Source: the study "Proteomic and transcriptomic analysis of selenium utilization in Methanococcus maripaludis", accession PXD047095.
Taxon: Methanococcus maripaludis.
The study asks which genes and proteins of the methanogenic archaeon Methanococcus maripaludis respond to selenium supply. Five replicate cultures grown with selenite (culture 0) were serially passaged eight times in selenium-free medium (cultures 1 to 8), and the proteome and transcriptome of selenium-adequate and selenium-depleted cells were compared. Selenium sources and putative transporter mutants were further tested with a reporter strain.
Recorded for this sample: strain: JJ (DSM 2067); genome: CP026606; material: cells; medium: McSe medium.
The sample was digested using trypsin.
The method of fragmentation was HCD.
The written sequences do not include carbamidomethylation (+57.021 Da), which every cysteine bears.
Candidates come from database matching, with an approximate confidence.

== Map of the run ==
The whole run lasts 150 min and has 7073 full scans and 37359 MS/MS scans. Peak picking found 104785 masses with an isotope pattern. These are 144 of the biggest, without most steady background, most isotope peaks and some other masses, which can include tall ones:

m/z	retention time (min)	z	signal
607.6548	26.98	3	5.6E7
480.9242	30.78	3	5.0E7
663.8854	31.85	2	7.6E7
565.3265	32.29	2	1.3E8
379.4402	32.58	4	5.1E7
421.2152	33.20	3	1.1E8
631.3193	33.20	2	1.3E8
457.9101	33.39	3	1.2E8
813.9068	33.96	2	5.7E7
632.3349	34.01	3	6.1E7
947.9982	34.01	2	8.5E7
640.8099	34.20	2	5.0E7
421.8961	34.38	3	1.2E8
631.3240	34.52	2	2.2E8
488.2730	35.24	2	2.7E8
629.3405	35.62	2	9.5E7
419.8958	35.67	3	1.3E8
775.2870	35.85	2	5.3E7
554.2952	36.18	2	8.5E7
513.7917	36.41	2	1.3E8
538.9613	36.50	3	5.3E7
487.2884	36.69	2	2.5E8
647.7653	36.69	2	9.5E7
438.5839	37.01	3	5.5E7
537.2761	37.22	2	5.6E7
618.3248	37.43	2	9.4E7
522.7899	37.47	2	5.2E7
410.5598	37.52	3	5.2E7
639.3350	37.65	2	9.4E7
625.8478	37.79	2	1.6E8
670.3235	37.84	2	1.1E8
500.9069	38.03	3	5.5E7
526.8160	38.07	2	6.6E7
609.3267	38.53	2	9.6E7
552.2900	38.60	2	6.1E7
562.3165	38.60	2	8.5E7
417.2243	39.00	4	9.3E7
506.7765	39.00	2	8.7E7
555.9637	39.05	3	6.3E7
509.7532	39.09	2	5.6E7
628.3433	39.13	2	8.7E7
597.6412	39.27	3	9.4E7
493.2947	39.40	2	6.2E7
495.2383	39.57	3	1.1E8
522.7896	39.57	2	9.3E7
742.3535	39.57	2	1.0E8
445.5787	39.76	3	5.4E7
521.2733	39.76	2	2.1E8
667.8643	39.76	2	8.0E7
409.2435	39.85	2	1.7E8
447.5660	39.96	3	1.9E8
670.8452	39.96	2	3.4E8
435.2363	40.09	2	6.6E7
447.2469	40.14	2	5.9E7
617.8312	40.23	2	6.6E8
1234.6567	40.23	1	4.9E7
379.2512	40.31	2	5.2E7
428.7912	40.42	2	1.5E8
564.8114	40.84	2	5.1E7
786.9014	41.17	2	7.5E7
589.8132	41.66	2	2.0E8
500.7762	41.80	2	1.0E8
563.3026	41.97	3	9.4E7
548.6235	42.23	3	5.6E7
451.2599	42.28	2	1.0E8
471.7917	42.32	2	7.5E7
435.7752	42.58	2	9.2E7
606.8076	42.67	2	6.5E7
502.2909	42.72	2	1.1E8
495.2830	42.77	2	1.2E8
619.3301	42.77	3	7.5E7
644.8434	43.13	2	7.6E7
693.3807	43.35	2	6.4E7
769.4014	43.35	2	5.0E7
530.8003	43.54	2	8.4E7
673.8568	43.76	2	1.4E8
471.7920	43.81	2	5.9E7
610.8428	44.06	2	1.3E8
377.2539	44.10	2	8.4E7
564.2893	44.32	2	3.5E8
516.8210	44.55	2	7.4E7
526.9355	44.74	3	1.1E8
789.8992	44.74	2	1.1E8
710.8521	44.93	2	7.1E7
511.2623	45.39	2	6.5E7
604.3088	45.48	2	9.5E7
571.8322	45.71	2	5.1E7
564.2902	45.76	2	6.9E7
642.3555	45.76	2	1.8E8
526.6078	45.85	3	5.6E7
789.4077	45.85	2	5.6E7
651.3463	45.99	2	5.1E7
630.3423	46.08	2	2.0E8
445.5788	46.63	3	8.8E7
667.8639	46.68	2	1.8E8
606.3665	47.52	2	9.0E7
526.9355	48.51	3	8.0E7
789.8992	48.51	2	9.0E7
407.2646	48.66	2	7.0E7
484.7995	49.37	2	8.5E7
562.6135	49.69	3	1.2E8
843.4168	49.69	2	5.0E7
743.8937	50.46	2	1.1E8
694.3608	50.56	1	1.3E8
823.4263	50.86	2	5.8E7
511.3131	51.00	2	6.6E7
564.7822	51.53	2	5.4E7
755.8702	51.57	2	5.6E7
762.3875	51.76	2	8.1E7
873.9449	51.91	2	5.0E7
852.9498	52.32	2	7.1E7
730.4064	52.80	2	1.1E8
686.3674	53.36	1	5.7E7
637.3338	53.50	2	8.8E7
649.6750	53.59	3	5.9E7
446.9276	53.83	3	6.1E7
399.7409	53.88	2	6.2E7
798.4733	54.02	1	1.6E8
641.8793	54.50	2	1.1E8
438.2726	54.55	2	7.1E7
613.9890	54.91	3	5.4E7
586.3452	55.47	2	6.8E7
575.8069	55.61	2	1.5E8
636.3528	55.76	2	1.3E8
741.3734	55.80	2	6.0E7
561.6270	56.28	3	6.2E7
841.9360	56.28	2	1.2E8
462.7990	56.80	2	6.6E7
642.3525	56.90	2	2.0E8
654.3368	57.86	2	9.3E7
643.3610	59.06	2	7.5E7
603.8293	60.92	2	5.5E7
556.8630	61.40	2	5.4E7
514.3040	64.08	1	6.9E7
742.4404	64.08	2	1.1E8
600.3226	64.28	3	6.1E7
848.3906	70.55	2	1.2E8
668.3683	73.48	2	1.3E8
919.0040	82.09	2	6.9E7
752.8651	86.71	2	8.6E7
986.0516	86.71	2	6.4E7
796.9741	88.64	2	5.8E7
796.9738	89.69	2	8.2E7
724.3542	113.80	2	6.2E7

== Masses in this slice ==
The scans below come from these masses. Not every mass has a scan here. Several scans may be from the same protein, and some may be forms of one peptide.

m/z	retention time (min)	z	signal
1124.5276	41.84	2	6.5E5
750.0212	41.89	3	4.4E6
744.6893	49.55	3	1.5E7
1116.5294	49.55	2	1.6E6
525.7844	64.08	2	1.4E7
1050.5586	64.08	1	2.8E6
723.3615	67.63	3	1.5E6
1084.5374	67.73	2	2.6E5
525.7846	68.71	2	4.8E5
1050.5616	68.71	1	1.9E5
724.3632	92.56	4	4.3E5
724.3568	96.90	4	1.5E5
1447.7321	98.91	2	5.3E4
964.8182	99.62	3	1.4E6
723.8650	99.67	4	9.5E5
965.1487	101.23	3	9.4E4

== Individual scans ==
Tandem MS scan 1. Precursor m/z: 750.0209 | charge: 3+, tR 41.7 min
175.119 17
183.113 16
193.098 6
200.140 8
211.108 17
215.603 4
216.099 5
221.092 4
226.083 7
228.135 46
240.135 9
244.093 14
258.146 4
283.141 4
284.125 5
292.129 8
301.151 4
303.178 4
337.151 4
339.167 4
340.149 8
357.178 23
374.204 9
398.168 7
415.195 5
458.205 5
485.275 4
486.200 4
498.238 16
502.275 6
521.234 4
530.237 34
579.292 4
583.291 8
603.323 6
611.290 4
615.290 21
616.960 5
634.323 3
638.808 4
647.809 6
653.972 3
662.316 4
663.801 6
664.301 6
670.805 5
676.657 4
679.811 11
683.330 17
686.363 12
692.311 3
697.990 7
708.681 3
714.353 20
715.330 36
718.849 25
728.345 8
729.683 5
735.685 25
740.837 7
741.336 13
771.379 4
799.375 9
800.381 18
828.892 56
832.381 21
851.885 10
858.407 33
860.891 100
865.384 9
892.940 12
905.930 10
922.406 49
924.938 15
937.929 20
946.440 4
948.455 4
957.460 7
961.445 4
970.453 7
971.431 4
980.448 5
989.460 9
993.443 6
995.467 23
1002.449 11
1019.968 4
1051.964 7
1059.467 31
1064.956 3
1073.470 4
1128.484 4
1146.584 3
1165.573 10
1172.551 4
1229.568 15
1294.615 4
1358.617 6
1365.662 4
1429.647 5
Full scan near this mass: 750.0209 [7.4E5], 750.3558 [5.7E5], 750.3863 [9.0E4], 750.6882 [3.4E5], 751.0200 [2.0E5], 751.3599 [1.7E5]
Ranking:
  LNEK(carb)GYAAEGLHGDM(ox)TQAQR: 90%
Ions assigned: 860.891: y(16)(2+), 828.892: y(16)-CH4SO(2+), 922.406: y(8), 228.135: b(2), 715.330: y(13)(2+), 530.237: y(9)(2+), 858.407: y(8)-CH4SO, 1059.467: y(9), 357.178: b(3), 995.467: y(9)-CH4SO, 615.290: y(11)(2+), 832.381: y(15)(2+), 937.929: b(17)(2+), 800.381: y(15)-CH4SO(2+), 211.108: b(2)-NH3, 683.330: b(13)-H2O(2+), 175.119: y(1), 498.238: y(9)-CH4SO(2+), 1229.568: y(11), 244.093: int NE, 741.336: b(14)-NH3(2+), 686.363: y(6)-CH4SO, 1002.449: b(9)-NH3, 679.811: y(12)(2+), 851.885: y(16)-H2O(2+), 1165.573: y(11)-CH4SO, 865.384: y(7), 200.140: a(2), 340.149: b(3)-NH3, 583.291: y(11)-CH4SO(2+), 292.129: int GYA, 226.083: int NE-H2O, 193.098: int GY-CO, 502.275: y(4), 603.323: y(5), 1358.617: y(12), 647.809: y(12)-CH4SO(2+), 415.195: int NEK(carb), 1429.647: y(13), 670.805: y(12)-H2O(2+), 216.099: int NE-CO, 339.167: b(3)-H2O, 283.141: int EK(carb)-H2O, 303.178: y(2), 946.440: y(17)(2+), 521.234: y(9)-H2O(2+), 1294.615: y(12)-CH4SO, 1172.551: y(10), 301.151: int EK(carb), 221.092: int GY, 1365.662: b(13)-H2O

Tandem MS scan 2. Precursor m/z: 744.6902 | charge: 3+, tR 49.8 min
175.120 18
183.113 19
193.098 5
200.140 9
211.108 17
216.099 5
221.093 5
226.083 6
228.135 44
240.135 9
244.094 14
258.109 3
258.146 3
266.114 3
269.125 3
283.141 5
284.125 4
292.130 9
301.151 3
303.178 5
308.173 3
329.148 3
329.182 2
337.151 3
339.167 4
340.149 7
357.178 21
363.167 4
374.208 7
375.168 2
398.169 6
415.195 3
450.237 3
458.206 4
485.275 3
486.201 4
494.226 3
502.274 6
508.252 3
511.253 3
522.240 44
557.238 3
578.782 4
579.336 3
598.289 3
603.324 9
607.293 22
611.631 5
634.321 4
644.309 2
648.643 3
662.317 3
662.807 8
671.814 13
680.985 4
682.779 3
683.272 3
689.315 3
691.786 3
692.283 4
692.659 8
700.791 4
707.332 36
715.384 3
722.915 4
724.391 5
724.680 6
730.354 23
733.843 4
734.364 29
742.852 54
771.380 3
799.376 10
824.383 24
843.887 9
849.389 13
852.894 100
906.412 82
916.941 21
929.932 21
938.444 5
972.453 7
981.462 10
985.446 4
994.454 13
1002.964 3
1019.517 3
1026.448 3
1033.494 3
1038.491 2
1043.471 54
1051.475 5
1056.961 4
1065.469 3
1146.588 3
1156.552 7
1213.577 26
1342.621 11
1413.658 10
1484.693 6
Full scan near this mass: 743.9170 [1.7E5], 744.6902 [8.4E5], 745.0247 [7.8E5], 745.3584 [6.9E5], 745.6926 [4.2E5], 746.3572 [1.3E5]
Compared with scan 1, the neutral mass is about 15.99 Da lighter. Recurring here: that scan's b(2), b(3), y(1), y(2), y(4) and y(5). Shifted by that mass, divided by the ion's charge: scan 1's b(17)(2+) to 929.932, y(7) to 849.389, y(8) to 906.412, y(9) to 1043.471, y(9)(2+) to 522.240.
Ranking:
  LNEK(carb)GYAAEGLHGDMTQAQR: 90%
Ions assigned: 852.894: y(16)(2+), 906.412: y(8), 1043.471: y(9), 742.852: y(14)(2+), 522.240: y(9)(2+), 228.135: b(2), 707.332: y(13)(2+), 734.364: y(6), 1213.577: y(11), 824.383: y(15)(2+), 730.354: b(6)-H2O, 607.293: y(11)(2+), 929.932: b(17)(2+), 357.178: b(3), 175.120: y(1), 211.108: b(2)-NH3, 244.094: int NE, 849.389: y(7), 994.454: y(18)-NH3(2+), 671.814: y(12)(2+), 1342.621: y(12), 1413.658: y(13), 603.324: y(5), 200.140: a(2), 292.130: int GYA, 843.887: y(16)-H2O(2+), 662.807: y(12)-H2O(2+), 340.149: b(3)-NH3, 1156.552: y(10), 502.274: y(4), 226.083: int NE-H2O, 1484.693: y(14), 216.099: int NE-CO, 303.178: y(2), 193.098: int GY-CO, 221.093: int GY, 1051.475: y(19)-NH3(2+), 283.141: int EK(carb)-H2O, 938.444: y(17)(2+), 339.167: b(3)-H2O, 733.843: y(14)-H2O(2+), 363.167: int GYAA, 578.782: y(10)(2+), 258.109: int AEG, 1026.448: y(9)-NH3, 1002.964: y(18)(2+), 511.253: b(4)-NH3, 329.148: int AAEG, 415.195: int NEK(carb), 308.173: int GLH, 301.151: int EK(carb), 598.289: y(11)-H2O(2+), 329.182: a(3)

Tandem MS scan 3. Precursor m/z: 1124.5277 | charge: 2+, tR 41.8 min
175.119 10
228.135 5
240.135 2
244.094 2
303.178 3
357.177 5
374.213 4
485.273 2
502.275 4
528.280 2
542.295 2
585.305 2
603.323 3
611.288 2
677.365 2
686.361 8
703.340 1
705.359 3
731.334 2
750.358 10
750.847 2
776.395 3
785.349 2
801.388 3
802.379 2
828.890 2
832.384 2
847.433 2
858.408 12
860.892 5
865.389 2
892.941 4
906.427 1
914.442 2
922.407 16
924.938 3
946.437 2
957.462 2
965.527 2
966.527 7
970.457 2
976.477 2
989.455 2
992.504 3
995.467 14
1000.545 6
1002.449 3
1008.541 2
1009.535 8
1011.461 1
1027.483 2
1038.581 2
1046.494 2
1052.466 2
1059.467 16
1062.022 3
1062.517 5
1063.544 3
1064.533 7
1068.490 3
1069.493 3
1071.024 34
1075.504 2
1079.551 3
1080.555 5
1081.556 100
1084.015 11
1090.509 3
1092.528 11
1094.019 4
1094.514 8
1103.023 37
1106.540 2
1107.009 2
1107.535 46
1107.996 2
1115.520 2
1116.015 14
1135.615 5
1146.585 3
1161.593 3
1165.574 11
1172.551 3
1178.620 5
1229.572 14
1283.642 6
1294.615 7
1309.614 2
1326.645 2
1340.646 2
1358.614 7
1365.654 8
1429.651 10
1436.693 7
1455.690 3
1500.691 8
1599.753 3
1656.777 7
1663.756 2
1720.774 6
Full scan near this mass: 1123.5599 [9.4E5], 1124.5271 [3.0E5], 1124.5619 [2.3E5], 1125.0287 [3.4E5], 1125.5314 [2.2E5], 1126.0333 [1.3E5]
Same neutral mass as scan 1, at another charge and at about the same time. Shared peaks include scan 1's y(9), y(10), y(11), y(12), y(13), y(15)(2+), y(16)(2+) and y(17)(2+).
Ranking:
  LNEK(carb)GYAAEGLHGDM(ox)TQAQR: 90%
Ions assigned: 922.407: y(8), 1059.467: y(9), 1116.015: prec-NH3(2+), 1229.572: y(11), 995.467: y(9)-CH4SO, 858.408: y(8)-CH4SO, 1165.574: y(11)-CH4SO, 1092.528: prec-CH4SO(2+), 1429.651: y(13), 175.119: y(1), 750.358: y(6), 1365.654: b(13)-H2O, 686.361: y(6)-CH4SO, 1500.691: y(14), 1358.614: y(12), 1294.615: y(12)-CH4SO, 1656.777: y(16)-CH4SO, 1436.693: y(14)-CH4SO, 1720.774: y(16), 357.177: b(3), 228.135: b(2), 860.892: y(16)(2+), 374.213: y(3), 502.275: y(4), 603.323: y(5), 303.178: y(2), 1172.551: y(10), 801.388: b(7)-H2O, 1599.753: y(15)-CH4SO, 1002.449: b(9)-NH3, 1663.756: y(15), 1326.645: b(12), 802.379: b(7)-NH3, 865.389: y(7), 832.384: y(15)(2+), 828.890: y(16)-CH4SO(2+), 1309.614: b(12)-NH3, 731.334: b(6)-NH3, 528.280: b(4), 750.847: y(14)(2+), 946.437: y(17)(2+), 585.305: b(5), 1115.520: prec-H2O(2+), 914.442: y(17)-CH4SO(2+)

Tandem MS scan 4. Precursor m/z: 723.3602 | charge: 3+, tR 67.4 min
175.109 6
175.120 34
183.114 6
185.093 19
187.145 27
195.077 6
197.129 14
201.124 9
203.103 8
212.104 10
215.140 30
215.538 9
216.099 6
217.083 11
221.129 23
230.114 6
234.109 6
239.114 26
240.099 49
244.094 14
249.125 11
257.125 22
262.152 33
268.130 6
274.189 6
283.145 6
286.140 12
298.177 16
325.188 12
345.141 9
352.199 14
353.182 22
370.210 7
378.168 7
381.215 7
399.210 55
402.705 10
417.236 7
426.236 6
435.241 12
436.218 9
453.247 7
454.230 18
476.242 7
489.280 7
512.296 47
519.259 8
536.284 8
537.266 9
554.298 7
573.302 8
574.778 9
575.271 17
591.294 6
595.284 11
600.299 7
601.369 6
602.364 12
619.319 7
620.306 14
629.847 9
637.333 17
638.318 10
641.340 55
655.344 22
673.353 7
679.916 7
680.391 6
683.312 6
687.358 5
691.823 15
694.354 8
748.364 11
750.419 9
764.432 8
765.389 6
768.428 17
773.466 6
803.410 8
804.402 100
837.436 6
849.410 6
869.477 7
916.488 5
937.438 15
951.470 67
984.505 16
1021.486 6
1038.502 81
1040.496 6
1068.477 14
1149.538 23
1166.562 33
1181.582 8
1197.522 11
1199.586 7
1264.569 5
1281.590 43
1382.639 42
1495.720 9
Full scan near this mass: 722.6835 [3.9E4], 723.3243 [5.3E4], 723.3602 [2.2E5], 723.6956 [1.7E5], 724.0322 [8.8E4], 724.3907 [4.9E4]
Ranking:
  QQLTTTLTDQSFYEIHSR: 99%
Ions assigned: 804.402: y(6), 1038.502: y(8), 951.470: y(7), 641.340: y(5), 399.210: y(3), 240.099: b(2)-NH3, 512.296: y(4), 1281.590: y(10), 1382.639: y(11), 175.120: y(1), 262.152: y(2), 1166.562: y(9), 215.140: int LT, 187.145: int LT-CO, 239.114: b(2)-H2O, 1149.538: y(9)-NH3, 257.125: b(2), 353.182: b(3)-NH3, 655.344: b(6)-H2O, 185.093: int TT-H2O, 454.230: b(4)-NH3, 575.271: y(9)-NH3(2+), 768.428: b(7)-H2O, 984.505: b(9)-H2O, 691.823: y(11)(2+), 352.199: b(3)-H2O, 244.094: int DQ, 197.129: int LT-H2O, 217.083: int TD, 748.364: y(12)(2+), 402.705: y(6)(2+), 574.778: y(9)-H2O(2+), 345.141: int TDQ, 1495.720: y(12), 203.103: int TT, 1199.586: b(11)-H2O, 453.247: b(4)-H2O, 869.477: b(8)-H2O, 370.210: b(3), 554.298: b(5)-H2O, 417.236: int LTTT, 673.353: b(6), 476.242: y(7)(2+), 175.109: int TT-CO, 1021.486: y(8)-NH3, 683.312: y(11)-NH3(2+), 216.099: int QS, 849.410: y(14)(2+), 1264.569: y(10)-NH3

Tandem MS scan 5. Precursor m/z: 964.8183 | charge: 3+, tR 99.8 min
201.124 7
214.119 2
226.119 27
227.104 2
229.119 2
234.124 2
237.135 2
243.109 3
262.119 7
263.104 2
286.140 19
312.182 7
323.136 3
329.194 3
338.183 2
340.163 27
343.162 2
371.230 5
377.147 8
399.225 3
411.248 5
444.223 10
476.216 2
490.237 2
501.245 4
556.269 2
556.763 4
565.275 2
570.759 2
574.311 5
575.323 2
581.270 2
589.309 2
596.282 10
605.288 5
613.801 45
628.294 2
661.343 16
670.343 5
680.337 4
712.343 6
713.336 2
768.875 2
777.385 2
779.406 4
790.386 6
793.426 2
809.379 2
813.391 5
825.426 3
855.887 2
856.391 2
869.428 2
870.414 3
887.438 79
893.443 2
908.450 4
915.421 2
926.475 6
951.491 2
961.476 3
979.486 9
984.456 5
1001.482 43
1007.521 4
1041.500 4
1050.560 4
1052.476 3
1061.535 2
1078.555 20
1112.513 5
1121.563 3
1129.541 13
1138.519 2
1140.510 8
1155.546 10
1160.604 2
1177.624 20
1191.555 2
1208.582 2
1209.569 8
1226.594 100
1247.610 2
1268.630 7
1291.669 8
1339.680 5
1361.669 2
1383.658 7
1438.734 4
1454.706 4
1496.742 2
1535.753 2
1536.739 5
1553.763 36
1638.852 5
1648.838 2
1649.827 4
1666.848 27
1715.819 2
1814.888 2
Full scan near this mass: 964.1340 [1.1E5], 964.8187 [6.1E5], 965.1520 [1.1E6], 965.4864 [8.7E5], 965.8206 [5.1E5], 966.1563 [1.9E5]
Ranking:
  GIDINDLTHVVNFDIPQNPESYVHR: 99%
Ions assigned: 1226.594: y(10), 887.438: y(7), 613.801: y(10)(2+), 1001.482: y(8), 1553.763: b(14), 226.119: int PQ, 1666.848: b(15), 340.163: int PQN, 1078.555: b(10), 1177.624: b(11), 286.140: b(3), 661.343: y(5), 1129.541: y(9), 444.223: y(7)(2+), 979.486: b(9), 377.147: int NFD, 1209.569: y(10)-NH3, 1291.669: b(12), 262.119: int NF, 201.124: int ID-CO, 312.182: y(2), 790.386: y(6), 1339.680: y(11), 1638.852: a(15), 1112.513: y(9)-NH3, 1536.739: b(14)-NH3, 605.288: y(10)-NH3(2+), 574.311: y(4), 411.248: y(3), 984.456: y(8)-NH3, 670.343: y(11)(2+), 371.230: a(4), 1438.734: b(13), 1649.827: b(15)-NH3, 1050.560: a(10), 1454.706: y(12), 501.245: y(8)(2+), 556.763: y(9)-NH3(2+), 961.476: b(9)-H2O, 243.109: int QN, 870.414: y(7)-NH3, 399.225: b(4), 1715.819: y(14), 229.119: int ID, 556.269: y(9)-H2O(2+), 263.104: int FD, 565.275: y(9)(2+), 338.183: int THV, 1814.888: y(15), 869.428: y(7)-H2O, 343.162: int DIN, 234.124: int NF-CO, 628.294: b(6), 951.491: a(9), 1061.535: b(10)-NH3, 476.216: int VNFD, 1247.610: y(21)(2+), 1160.604: b(11)-NH3, 1208.582: y(10)-H2O, 237.135: int HV, 1535.753: b(14)-H2O, 1361.669: y(23)(2+), 768.875: b(14)-NH3(2+), 777.385: b(14)(2+), 214.119: int VN, 1648.838: b(15)-H2O, 227.104: int PE

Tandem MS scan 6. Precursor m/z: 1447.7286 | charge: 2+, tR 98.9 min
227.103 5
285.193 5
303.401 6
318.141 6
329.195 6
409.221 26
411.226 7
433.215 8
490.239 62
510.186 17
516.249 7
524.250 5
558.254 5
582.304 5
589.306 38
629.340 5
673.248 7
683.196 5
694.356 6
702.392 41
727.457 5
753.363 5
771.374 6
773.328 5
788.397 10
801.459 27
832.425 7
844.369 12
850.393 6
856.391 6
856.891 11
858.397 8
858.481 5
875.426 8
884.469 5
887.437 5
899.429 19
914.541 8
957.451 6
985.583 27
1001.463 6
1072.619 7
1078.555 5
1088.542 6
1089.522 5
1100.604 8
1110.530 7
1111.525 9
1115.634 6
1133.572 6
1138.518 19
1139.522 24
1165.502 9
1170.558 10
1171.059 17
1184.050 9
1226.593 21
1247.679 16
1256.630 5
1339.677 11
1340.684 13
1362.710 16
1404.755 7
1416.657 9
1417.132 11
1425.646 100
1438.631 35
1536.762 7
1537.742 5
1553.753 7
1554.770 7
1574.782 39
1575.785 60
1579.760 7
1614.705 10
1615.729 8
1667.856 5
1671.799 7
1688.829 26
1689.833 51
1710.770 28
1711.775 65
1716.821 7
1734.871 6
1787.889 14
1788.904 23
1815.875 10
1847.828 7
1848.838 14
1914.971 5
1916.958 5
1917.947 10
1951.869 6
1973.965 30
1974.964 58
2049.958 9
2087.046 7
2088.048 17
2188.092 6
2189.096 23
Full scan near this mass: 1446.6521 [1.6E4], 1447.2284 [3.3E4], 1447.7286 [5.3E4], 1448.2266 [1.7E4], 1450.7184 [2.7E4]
Ranking:
  GIDINDLTHVVNFDIPQNPESYVHR picked at isotope +2: 70%
Ions assigned: 1226.593: y(10), 899.429: y(15)-NH3(2+), 1340.684: y(11) 13C, 1339.677: y(11), 1111.525: y(9)-H2O, 1553.753: b(14), 1078.555: b(10), 887.437: y(7)

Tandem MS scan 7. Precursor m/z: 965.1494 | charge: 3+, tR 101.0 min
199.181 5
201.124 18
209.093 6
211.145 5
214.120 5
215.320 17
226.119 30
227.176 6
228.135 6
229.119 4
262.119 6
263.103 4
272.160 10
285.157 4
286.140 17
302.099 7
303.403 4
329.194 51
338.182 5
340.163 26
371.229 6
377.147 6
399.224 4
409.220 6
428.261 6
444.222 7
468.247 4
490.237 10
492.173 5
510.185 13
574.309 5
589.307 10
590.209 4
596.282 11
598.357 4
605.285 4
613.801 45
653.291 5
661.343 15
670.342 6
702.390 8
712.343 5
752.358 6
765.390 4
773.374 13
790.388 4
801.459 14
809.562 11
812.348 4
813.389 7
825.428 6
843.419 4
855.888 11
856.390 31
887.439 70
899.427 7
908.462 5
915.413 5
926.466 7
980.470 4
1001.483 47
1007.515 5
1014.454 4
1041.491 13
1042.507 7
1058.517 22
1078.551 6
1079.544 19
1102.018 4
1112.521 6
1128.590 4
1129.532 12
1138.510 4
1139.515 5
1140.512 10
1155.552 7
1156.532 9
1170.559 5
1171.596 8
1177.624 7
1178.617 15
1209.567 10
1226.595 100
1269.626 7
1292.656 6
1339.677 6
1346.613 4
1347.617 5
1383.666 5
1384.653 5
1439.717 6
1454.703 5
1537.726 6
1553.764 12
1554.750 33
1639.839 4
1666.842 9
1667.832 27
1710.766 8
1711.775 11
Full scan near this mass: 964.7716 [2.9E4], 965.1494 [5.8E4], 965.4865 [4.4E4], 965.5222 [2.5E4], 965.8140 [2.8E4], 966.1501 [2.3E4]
Relative to scan 5, this peptide measures about 0.99 Da heavier. The peaks in common include scan 5's y(7)(2+), y(8), y(9), y(10), y(10)(2+), y(11), y(11)(2+) and y(12). Moved by the same mass: scan 5's b(9) to 980.470, b(10) to 1079.544, b(11) to 1178.617, b(12) to 1292.656, b(13) to 1439.717.
Ranking:
  GIDIN(deam)DLTHVVNFDIPQNPESYVHR: 90%
Ions assigned: 1226.595: y(10), 887.439: y(7), 1001.483: y(8), 613.801: y(10)(2+), 1554.750: b(14), 226.119: int PQ, 1667.832: b(15), 340.163: int PQN, 1079.544: b(10), 201.124: int ID-CO, 286.140: b(3), 661.343: y(5), 1178.617: b(11), 1129.532: y(9), 1209.567: y(10)-NH3, 899.427: y(15)-NH3(2+), 444.222: y(7)(2+), 1339.677: y(11), 670.342: y(11)(2+), 377.147: int NFD, 1292.656: b(12), 371.229: a(4), 1537.726: b(14)-NH3, 1112.521: y(9)-NH3, 1439.717: b(13), 262.119: int NF, 338.182: int THV, 214.120: int VN, 653.291: int PQNPES, 1454.703: y(12), 211.145: int IP, 574.309: y(4), 263.103: int FD, 605.285: y(10)-NH3(2+), 399.224: b(4), 1639.839: a(15), 790.388: y(6), 229.119: int ID, 843.419: b(8), 980.470: b(9)

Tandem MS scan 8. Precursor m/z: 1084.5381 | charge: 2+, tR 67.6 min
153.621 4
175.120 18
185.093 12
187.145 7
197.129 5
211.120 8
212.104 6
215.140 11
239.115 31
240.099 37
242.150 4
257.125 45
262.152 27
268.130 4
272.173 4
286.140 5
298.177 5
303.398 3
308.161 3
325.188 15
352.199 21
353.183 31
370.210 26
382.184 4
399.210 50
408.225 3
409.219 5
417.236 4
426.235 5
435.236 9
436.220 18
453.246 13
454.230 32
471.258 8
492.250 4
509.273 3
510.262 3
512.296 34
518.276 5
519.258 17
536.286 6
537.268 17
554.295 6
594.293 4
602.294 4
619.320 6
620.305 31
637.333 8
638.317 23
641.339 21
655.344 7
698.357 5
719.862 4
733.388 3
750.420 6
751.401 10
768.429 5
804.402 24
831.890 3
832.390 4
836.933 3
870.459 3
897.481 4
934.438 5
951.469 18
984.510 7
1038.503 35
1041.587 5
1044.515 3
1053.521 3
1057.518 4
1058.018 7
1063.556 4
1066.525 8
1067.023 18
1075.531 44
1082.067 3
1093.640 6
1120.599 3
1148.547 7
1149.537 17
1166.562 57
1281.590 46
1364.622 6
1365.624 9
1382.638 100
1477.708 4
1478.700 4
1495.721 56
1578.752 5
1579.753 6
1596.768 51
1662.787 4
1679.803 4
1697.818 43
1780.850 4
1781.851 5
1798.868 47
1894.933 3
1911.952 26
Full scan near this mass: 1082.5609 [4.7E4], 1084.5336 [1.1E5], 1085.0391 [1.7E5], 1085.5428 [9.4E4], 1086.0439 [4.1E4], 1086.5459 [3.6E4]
The same neutral mass as scan 4, at another charge and at about the same time. The peaks in common include that scan's y(5), y(6), y(7), y(8), y(9), y(10), y(11) and y(12).
Ranking:
  QQLTTTLTDQSFYEIHSR: 99%
Ions assigned: 1382.638: y(11), 1166.562: y(9), 1495.721: y(12), 1596.768: y(13), 399.210: y(3), 1798.868: y(15), 1281.590: y(10), 257.125: b(2), 1075.531: prec-H2O(2+), 1697.818: y(14), 240.099: b(2)-NH3, 1038.503: y(8), 512.296: y(4), 454.230: b(4)-NH3, 239.115: b(2)-H2O, 353.183: b(3)-NH3, 262.152: y(2), 1911.952: y(16), 370.210: b(3), 804.402: y(6), 352.199: b(3)-H2O, 641.339: y(5), 951.469: y(7), 175.120: y(1), 1149.537: y(9)-NH3, 453.246: b(4)-H2O, 215.140: int LT, 1365.624: y(11)-H2O 13C, 471.258: b(4), 187.145: int LT-CO, 984.510: b(9)-H2O, 655.344: b(6)-H2O, 1148.547: y(9)-H2O, 1579.753: y(13)-NH3, 554.295: b(5)-H2O, 1364.622: y(11)-H2O, 197.129: int LT-H2O, 768.429: b(7)-H2O, 1578.752: y(13)-H2O, 1781.851: y(15)-NH3, 934.438: y(7)-NH3, 1478.700: y(12)-NH3, 1477.708: y(12)-H2O, 1679.803: y(14)-H2O, 1780.850: y(15)-H2O, 417.236: int LTTT, 242.150: int QL, 382.184: y(3)-NH3, 870.459: b(8)-NH3, 1894.933: y(16)-NH3

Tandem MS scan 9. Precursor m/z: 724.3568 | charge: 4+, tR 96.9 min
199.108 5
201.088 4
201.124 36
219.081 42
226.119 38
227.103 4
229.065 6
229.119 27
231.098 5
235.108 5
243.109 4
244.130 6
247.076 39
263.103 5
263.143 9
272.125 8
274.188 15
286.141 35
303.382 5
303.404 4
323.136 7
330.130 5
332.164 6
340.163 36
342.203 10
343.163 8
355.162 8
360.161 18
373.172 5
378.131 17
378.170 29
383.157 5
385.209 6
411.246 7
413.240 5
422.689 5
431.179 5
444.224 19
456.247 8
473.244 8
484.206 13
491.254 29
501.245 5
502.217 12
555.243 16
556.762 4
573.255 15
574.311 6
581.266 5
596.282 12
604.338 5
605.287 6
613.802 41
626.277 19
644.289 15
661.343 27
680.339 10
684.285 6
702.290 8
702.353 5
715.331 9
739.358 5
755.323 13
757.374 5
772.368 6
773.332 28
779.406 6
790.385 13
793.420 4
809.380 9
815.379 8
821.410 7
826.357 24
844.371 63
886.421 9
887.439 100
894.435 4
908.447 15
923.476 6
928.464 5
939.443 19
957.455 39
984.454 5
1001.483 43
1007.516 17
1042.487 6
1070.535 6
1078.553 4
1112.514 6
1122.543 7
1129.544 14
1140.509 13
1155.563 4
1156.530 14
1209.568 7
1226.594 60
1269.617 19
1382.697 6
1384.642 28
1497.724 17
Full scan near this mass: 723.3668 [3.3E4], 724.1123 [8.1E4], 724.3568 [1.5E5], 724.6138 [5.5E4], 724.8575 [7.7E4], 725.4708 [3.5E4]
Compared with scan 7, the neutral mass is about 0.97 Da heavier. The peaks in common include scan 7's y(5), y(6), y(7), y(7)(2+), y(8), y(9), y(10) and y(10)(2+).
Ranking:
  GIDIN(deam)DLTHVVN(deam)FDIPQNPESYVHR: 75%
Ions assigned: 887.439: y(7), 1226.594: y(10), 1001.483: y(8), 613.802: y(10)(2+), 340.163: int PQN, 286.141: b(3), 661.343: y(5), 444.224: y(7)(2+), 378.131: int N(deam)FD, 908.447: y(15)(2+), 1129.544: y(9), 790.385: y(6), 342.203: int IDI, 473.244: int FDIP, 411.246: y(3), 1209.568: y(10)-NH3, 605.287: y(10)-NH3(2+), 574.311: y(4), 1112.514: y(9)-NH3, 772.368: y(6)-H2O, 984.454: y(8)-NH3, 501.245: y(8)(2+), 556.762: y(9)-NH3(2+)

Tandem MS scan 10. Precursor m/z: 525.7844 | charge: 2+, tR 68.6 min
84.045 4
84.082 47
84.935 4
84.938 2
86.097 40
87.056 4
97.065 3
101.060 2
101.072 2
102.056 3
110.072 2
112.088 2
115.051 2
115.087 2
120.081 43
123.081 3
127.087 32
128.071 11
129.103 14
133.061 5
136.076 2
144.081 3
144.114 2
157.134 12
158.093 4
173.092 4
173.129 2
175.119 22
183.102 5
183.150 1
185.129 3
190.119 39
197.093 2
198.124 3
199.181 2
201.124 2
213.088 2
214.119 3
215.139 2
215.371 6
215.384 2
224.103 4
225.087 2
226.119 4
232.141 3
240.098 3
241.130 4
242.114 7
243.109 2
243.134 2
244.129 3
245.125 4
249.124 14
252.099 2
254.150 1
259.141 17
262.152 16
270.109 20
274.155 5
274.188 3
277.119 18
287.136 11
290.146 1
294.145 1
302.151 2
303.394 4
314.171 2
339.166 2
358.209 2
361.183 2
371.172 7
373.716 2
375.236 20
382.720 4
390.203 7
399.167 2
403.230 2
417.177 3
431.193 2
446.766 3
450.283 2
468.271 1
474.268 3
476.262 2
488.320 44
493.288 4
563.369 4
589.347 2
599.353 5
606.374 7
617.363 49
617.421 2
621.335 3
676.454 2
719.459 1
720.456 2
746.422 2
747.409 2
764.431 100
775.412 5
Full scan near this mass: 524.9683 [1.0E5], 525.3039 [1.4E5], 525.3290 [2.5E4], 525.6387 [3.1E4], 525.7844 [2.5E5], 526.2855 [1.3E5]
Ranking:
  DK(carb)FELLSR: 85%
Ions assigned: 764.431: y(6), 617.363: y(5), 488.320: y(4), 120.081: Imm-F, 86.097: Imm-L/I, 175.119: y(1), 375.236: y(3), 270.109: b(2)-NH3, 277.119: int FE, 259.141: a(2), 262.152: y(2), 249.124: int FE-CO, 287.136: b(2), 390.203: int FEL, 599.353: y(5)-H2O, 158.093: y(1)-NH3, 245.125: y(2)-NH3, 382.720: y(6)(2+), 84.045: Imm-E-H2O, 417.177: b(3)-NH3, 102.056: Imm-E, 358.209: y(3)-NH3, 746.422: y(6)-H2O, 173.129: int LS-CO, 373.716: y(6)-H2O(2+), 112.088: Imm-R-NH3, 243.134: int EL, 201.124: int LS, 747.409: y(6)-NH3, 215.139: int EL-CO, 468.271: y(7)(2+)

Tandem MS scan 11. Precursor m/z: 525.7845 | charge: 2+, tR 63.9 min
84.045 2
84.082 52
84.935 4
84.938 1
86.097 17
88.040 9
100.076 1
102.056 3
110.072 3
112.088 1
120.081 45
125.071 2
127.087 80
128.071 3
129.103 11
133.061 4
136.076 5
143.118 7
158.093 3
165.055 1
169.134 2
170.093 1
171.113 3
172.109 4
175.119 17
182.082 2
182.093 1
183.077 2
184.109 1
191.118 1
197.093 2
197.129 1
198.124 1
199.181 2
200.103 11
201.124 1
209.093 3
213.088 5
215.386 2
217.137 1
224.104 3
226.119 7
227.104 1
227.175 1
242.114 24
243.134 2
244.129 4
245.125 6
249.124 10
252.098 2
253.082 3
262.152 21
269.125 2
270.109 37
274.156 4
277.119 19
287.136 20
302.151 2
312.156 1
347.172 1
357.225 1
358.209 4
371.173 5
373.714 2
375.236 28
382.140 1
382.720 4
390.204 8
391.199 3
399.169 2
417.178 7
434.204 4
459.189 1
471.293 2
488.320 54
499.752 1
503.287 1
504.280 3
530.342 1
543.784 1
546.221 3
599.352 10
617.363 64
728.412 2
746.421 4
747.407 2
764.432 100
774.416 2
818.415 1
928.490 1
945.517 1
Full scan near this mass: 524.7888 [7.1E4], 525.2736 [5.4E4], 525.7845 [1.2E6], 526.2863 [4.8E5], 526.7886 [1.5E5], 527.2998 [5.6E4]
The same precursor as scan 10, but 5 min earlier. The peaks in common include that scan's b(2), y(1), y(2), y(3), y(4), y(5), y(6) and y(6)(2+).
Ranking:
  DK(carb)FELLSR: 85%
Ions assigned: 764.432: y(6), 617.363: y(5), 488.320: y(4), 120.081: Imm-F, 270.109: b(2)-NH3, 375.236: y(3), 262.152: y(2), 287.136: b(2), 277.119: int FE, 175.119: y(1), 86.097: Imm-L/I, 249.124: int FE-CO, 599.352: y(5)-H2O, 88.040: a(1), 390.204: int FEL, 417.178: b(3)-NH3, 245.125: y(2)-NH3, 434.204: b(3), 358.209: y(3)-NH3, 746.421: y(6)-H2O, 382.720: y(6)(2+), 158.093: y(1)-NH3, 546.221: b(4)-NH3, 102.056: Imm-E, 199.181: int LL-CO, 243.134: int EL, 84.045: Imm-E-H2O, 747.407: y(6)-NH3, 373.714: y(6)-H2O(2+), 269.125: b(2)-H2O, 471.293: y(4)-NH3, 201.124: int LS, 112.088: Imm-R-NH3, 227.175: int LL, 357.225: y(3)-H2O, 503.287: int FELL

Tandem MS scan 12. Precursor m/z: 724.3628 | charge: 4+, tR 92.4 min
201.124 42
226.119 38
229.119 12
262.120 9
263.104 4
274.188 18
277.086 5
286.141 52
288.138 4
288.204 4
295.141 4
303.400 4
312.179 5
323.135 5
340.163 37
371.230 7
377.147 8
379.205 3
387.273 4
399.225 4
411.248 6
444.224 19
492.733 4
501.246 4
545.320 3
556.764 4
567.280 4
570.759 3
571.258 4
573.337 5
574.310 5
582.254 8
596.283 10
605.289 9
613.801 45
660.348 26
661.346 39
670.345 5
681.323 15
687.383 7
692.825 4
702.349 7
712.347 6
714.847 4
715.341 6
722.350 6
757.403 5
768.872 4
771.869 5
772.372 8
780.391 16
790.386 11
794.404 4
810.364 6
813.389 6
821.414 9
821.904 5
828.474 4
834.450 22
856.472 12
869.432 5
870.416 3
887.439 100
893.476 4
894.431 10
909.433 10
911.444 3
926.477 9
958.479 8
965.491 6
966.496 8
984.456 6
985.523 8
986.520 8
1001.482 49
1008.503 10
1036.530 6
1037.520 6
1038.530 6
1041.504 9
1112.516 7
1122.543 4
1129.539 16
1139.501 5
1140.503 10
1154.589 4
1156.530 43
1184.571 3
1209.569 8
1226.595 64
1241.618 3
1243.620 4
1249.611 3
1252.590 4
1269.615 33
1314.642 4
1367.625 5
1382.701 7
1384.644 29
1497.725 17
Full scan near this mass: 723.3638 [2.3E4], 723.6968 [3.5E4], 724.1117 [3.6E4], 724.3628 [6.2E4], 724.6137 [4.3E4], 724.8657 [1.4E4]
Ranking:
  GIDIN(deam)DLTHVVNFDIPQNPESYVHR picked at isotope +1: 45%
  GIDINDLTHVVN(deam)FDIPQNPESYVHR picked at isotope +1: 45%
Ions assigned for the leading candidate: 887.439: y(7), 1226.595: y(10), 286.141: b(3), 1001.482: y(8), 613.801: y(10)(2+), 201.124: int ID-CO, 661.346: y(5), 226.119: int PQ, 340.163: int PQN, 444.224: y(7)(2+), 1129.539: y(9), 229.119: int ID, 790.386: y(6), 262.120: int NF, 605.289: y(10)-NH3(2+), 377.147: int NFD, 1209.569: y(10)-NH3, 772.372: y(6)-H2O, 1112.516: y(9)-NH3, 371.230: a(4), 411.248: y(3), 984.456: y(8)-NH3, 312.179: y(2), 869.432: y(7)-H2O, 574.310: y(4), 670.345: y(11)(2+), 556.764: y(9)-NH3(2+), 501.246: y(8)(2+), 399.225: b(4), 768.872: b(14)-H2O(2+), 492.733: y(8)-NH3(2+), 263.104: int FD, 870.416: y(7)-NH3

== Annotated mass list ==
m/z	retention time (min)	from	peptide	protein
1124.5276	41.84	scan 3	LNEK(carb)GYAAEGLHGDM(ox)TQAQR	RNA helicase (A0A7J9SDY1)
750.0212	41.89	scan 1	LNEK(carb)GYAAEGLHGDM(ox)TQAQR	RNA helicase (A0A7J9SDY1)
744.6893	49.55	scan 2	LNEK(carb)GYAAEGLHGDMTQAQR	RNA helicase (A0A7J9SDY1)
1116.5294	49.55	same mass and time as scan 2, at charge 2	LNEK(carb)GYAAEGLHGDMTQAQR	RNA helicase (A0A7J9SDY1)
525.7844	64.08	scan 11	DK(carb)FELLSR	RNA helicase (A0A7J9SDY1)
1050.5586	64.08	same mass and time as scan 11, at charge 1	DK(carb)FELLSR	RNA helicase (A0A7J9SDY1)
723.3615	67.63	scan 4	QQLTTTLTDQSFYEIHSR	RNA helicase (A0A7J9SDY1)
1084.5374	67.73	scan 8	QQLTTTLTDQSFYEIHSR	RNA helicase (A0A7J9SDY1)
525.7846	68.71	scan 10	DK(carb)FELLSR	RNA helicase (A0A7J9SDY1)
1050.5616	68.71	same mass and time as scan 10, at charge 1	DK(carb)FELLSR	RNA helicase (A0A7J9SDY1)
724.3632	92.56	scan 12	GIDIN(deam)DLTHVVNFDIPQNPESYVHR picked at isotope +1 (uncertain)	RNA helicase (A0A7J9SDY1)
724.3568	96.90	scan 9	GIDIN(deam)DLTHVVN(deam)FDIPQNPESYVHR (uncertain)	RNA helicase (A0A7J9SDY1), if the peptide is right
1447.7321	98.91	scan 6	GIDINDLTHVVNFDIPQNPESYVHR picked at isotope +2 (uncertain)	RNA helicase (A0A7J9SDY1), if the peptide is right
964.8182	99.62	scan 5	GIDINDLTHVVNFDIPQNPESYVHR	RNA helicase (A0A7J9SDY1)
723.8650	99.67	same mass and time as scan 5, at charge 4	GIDINDLTHVVNFDIPQNPESYVHR	RNA helicase (A0A7J9SDY1)
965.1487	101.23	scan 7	GIDIN(deam)DLTHVVNFDIPQNPESYVHR	RNA helicase (A0A7J9SDY1)

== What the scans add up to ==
- Scans 1, 2, 3, 4, 5, 7, 8, 10, 11 and 12: 4 peptides of RNA helicase (HNP93_001436, A0A7J9SDY1). These scans cover residues 209-234, 261-280 and 304-328 of its 538 residues. Scans 6 and 9 may belong here too.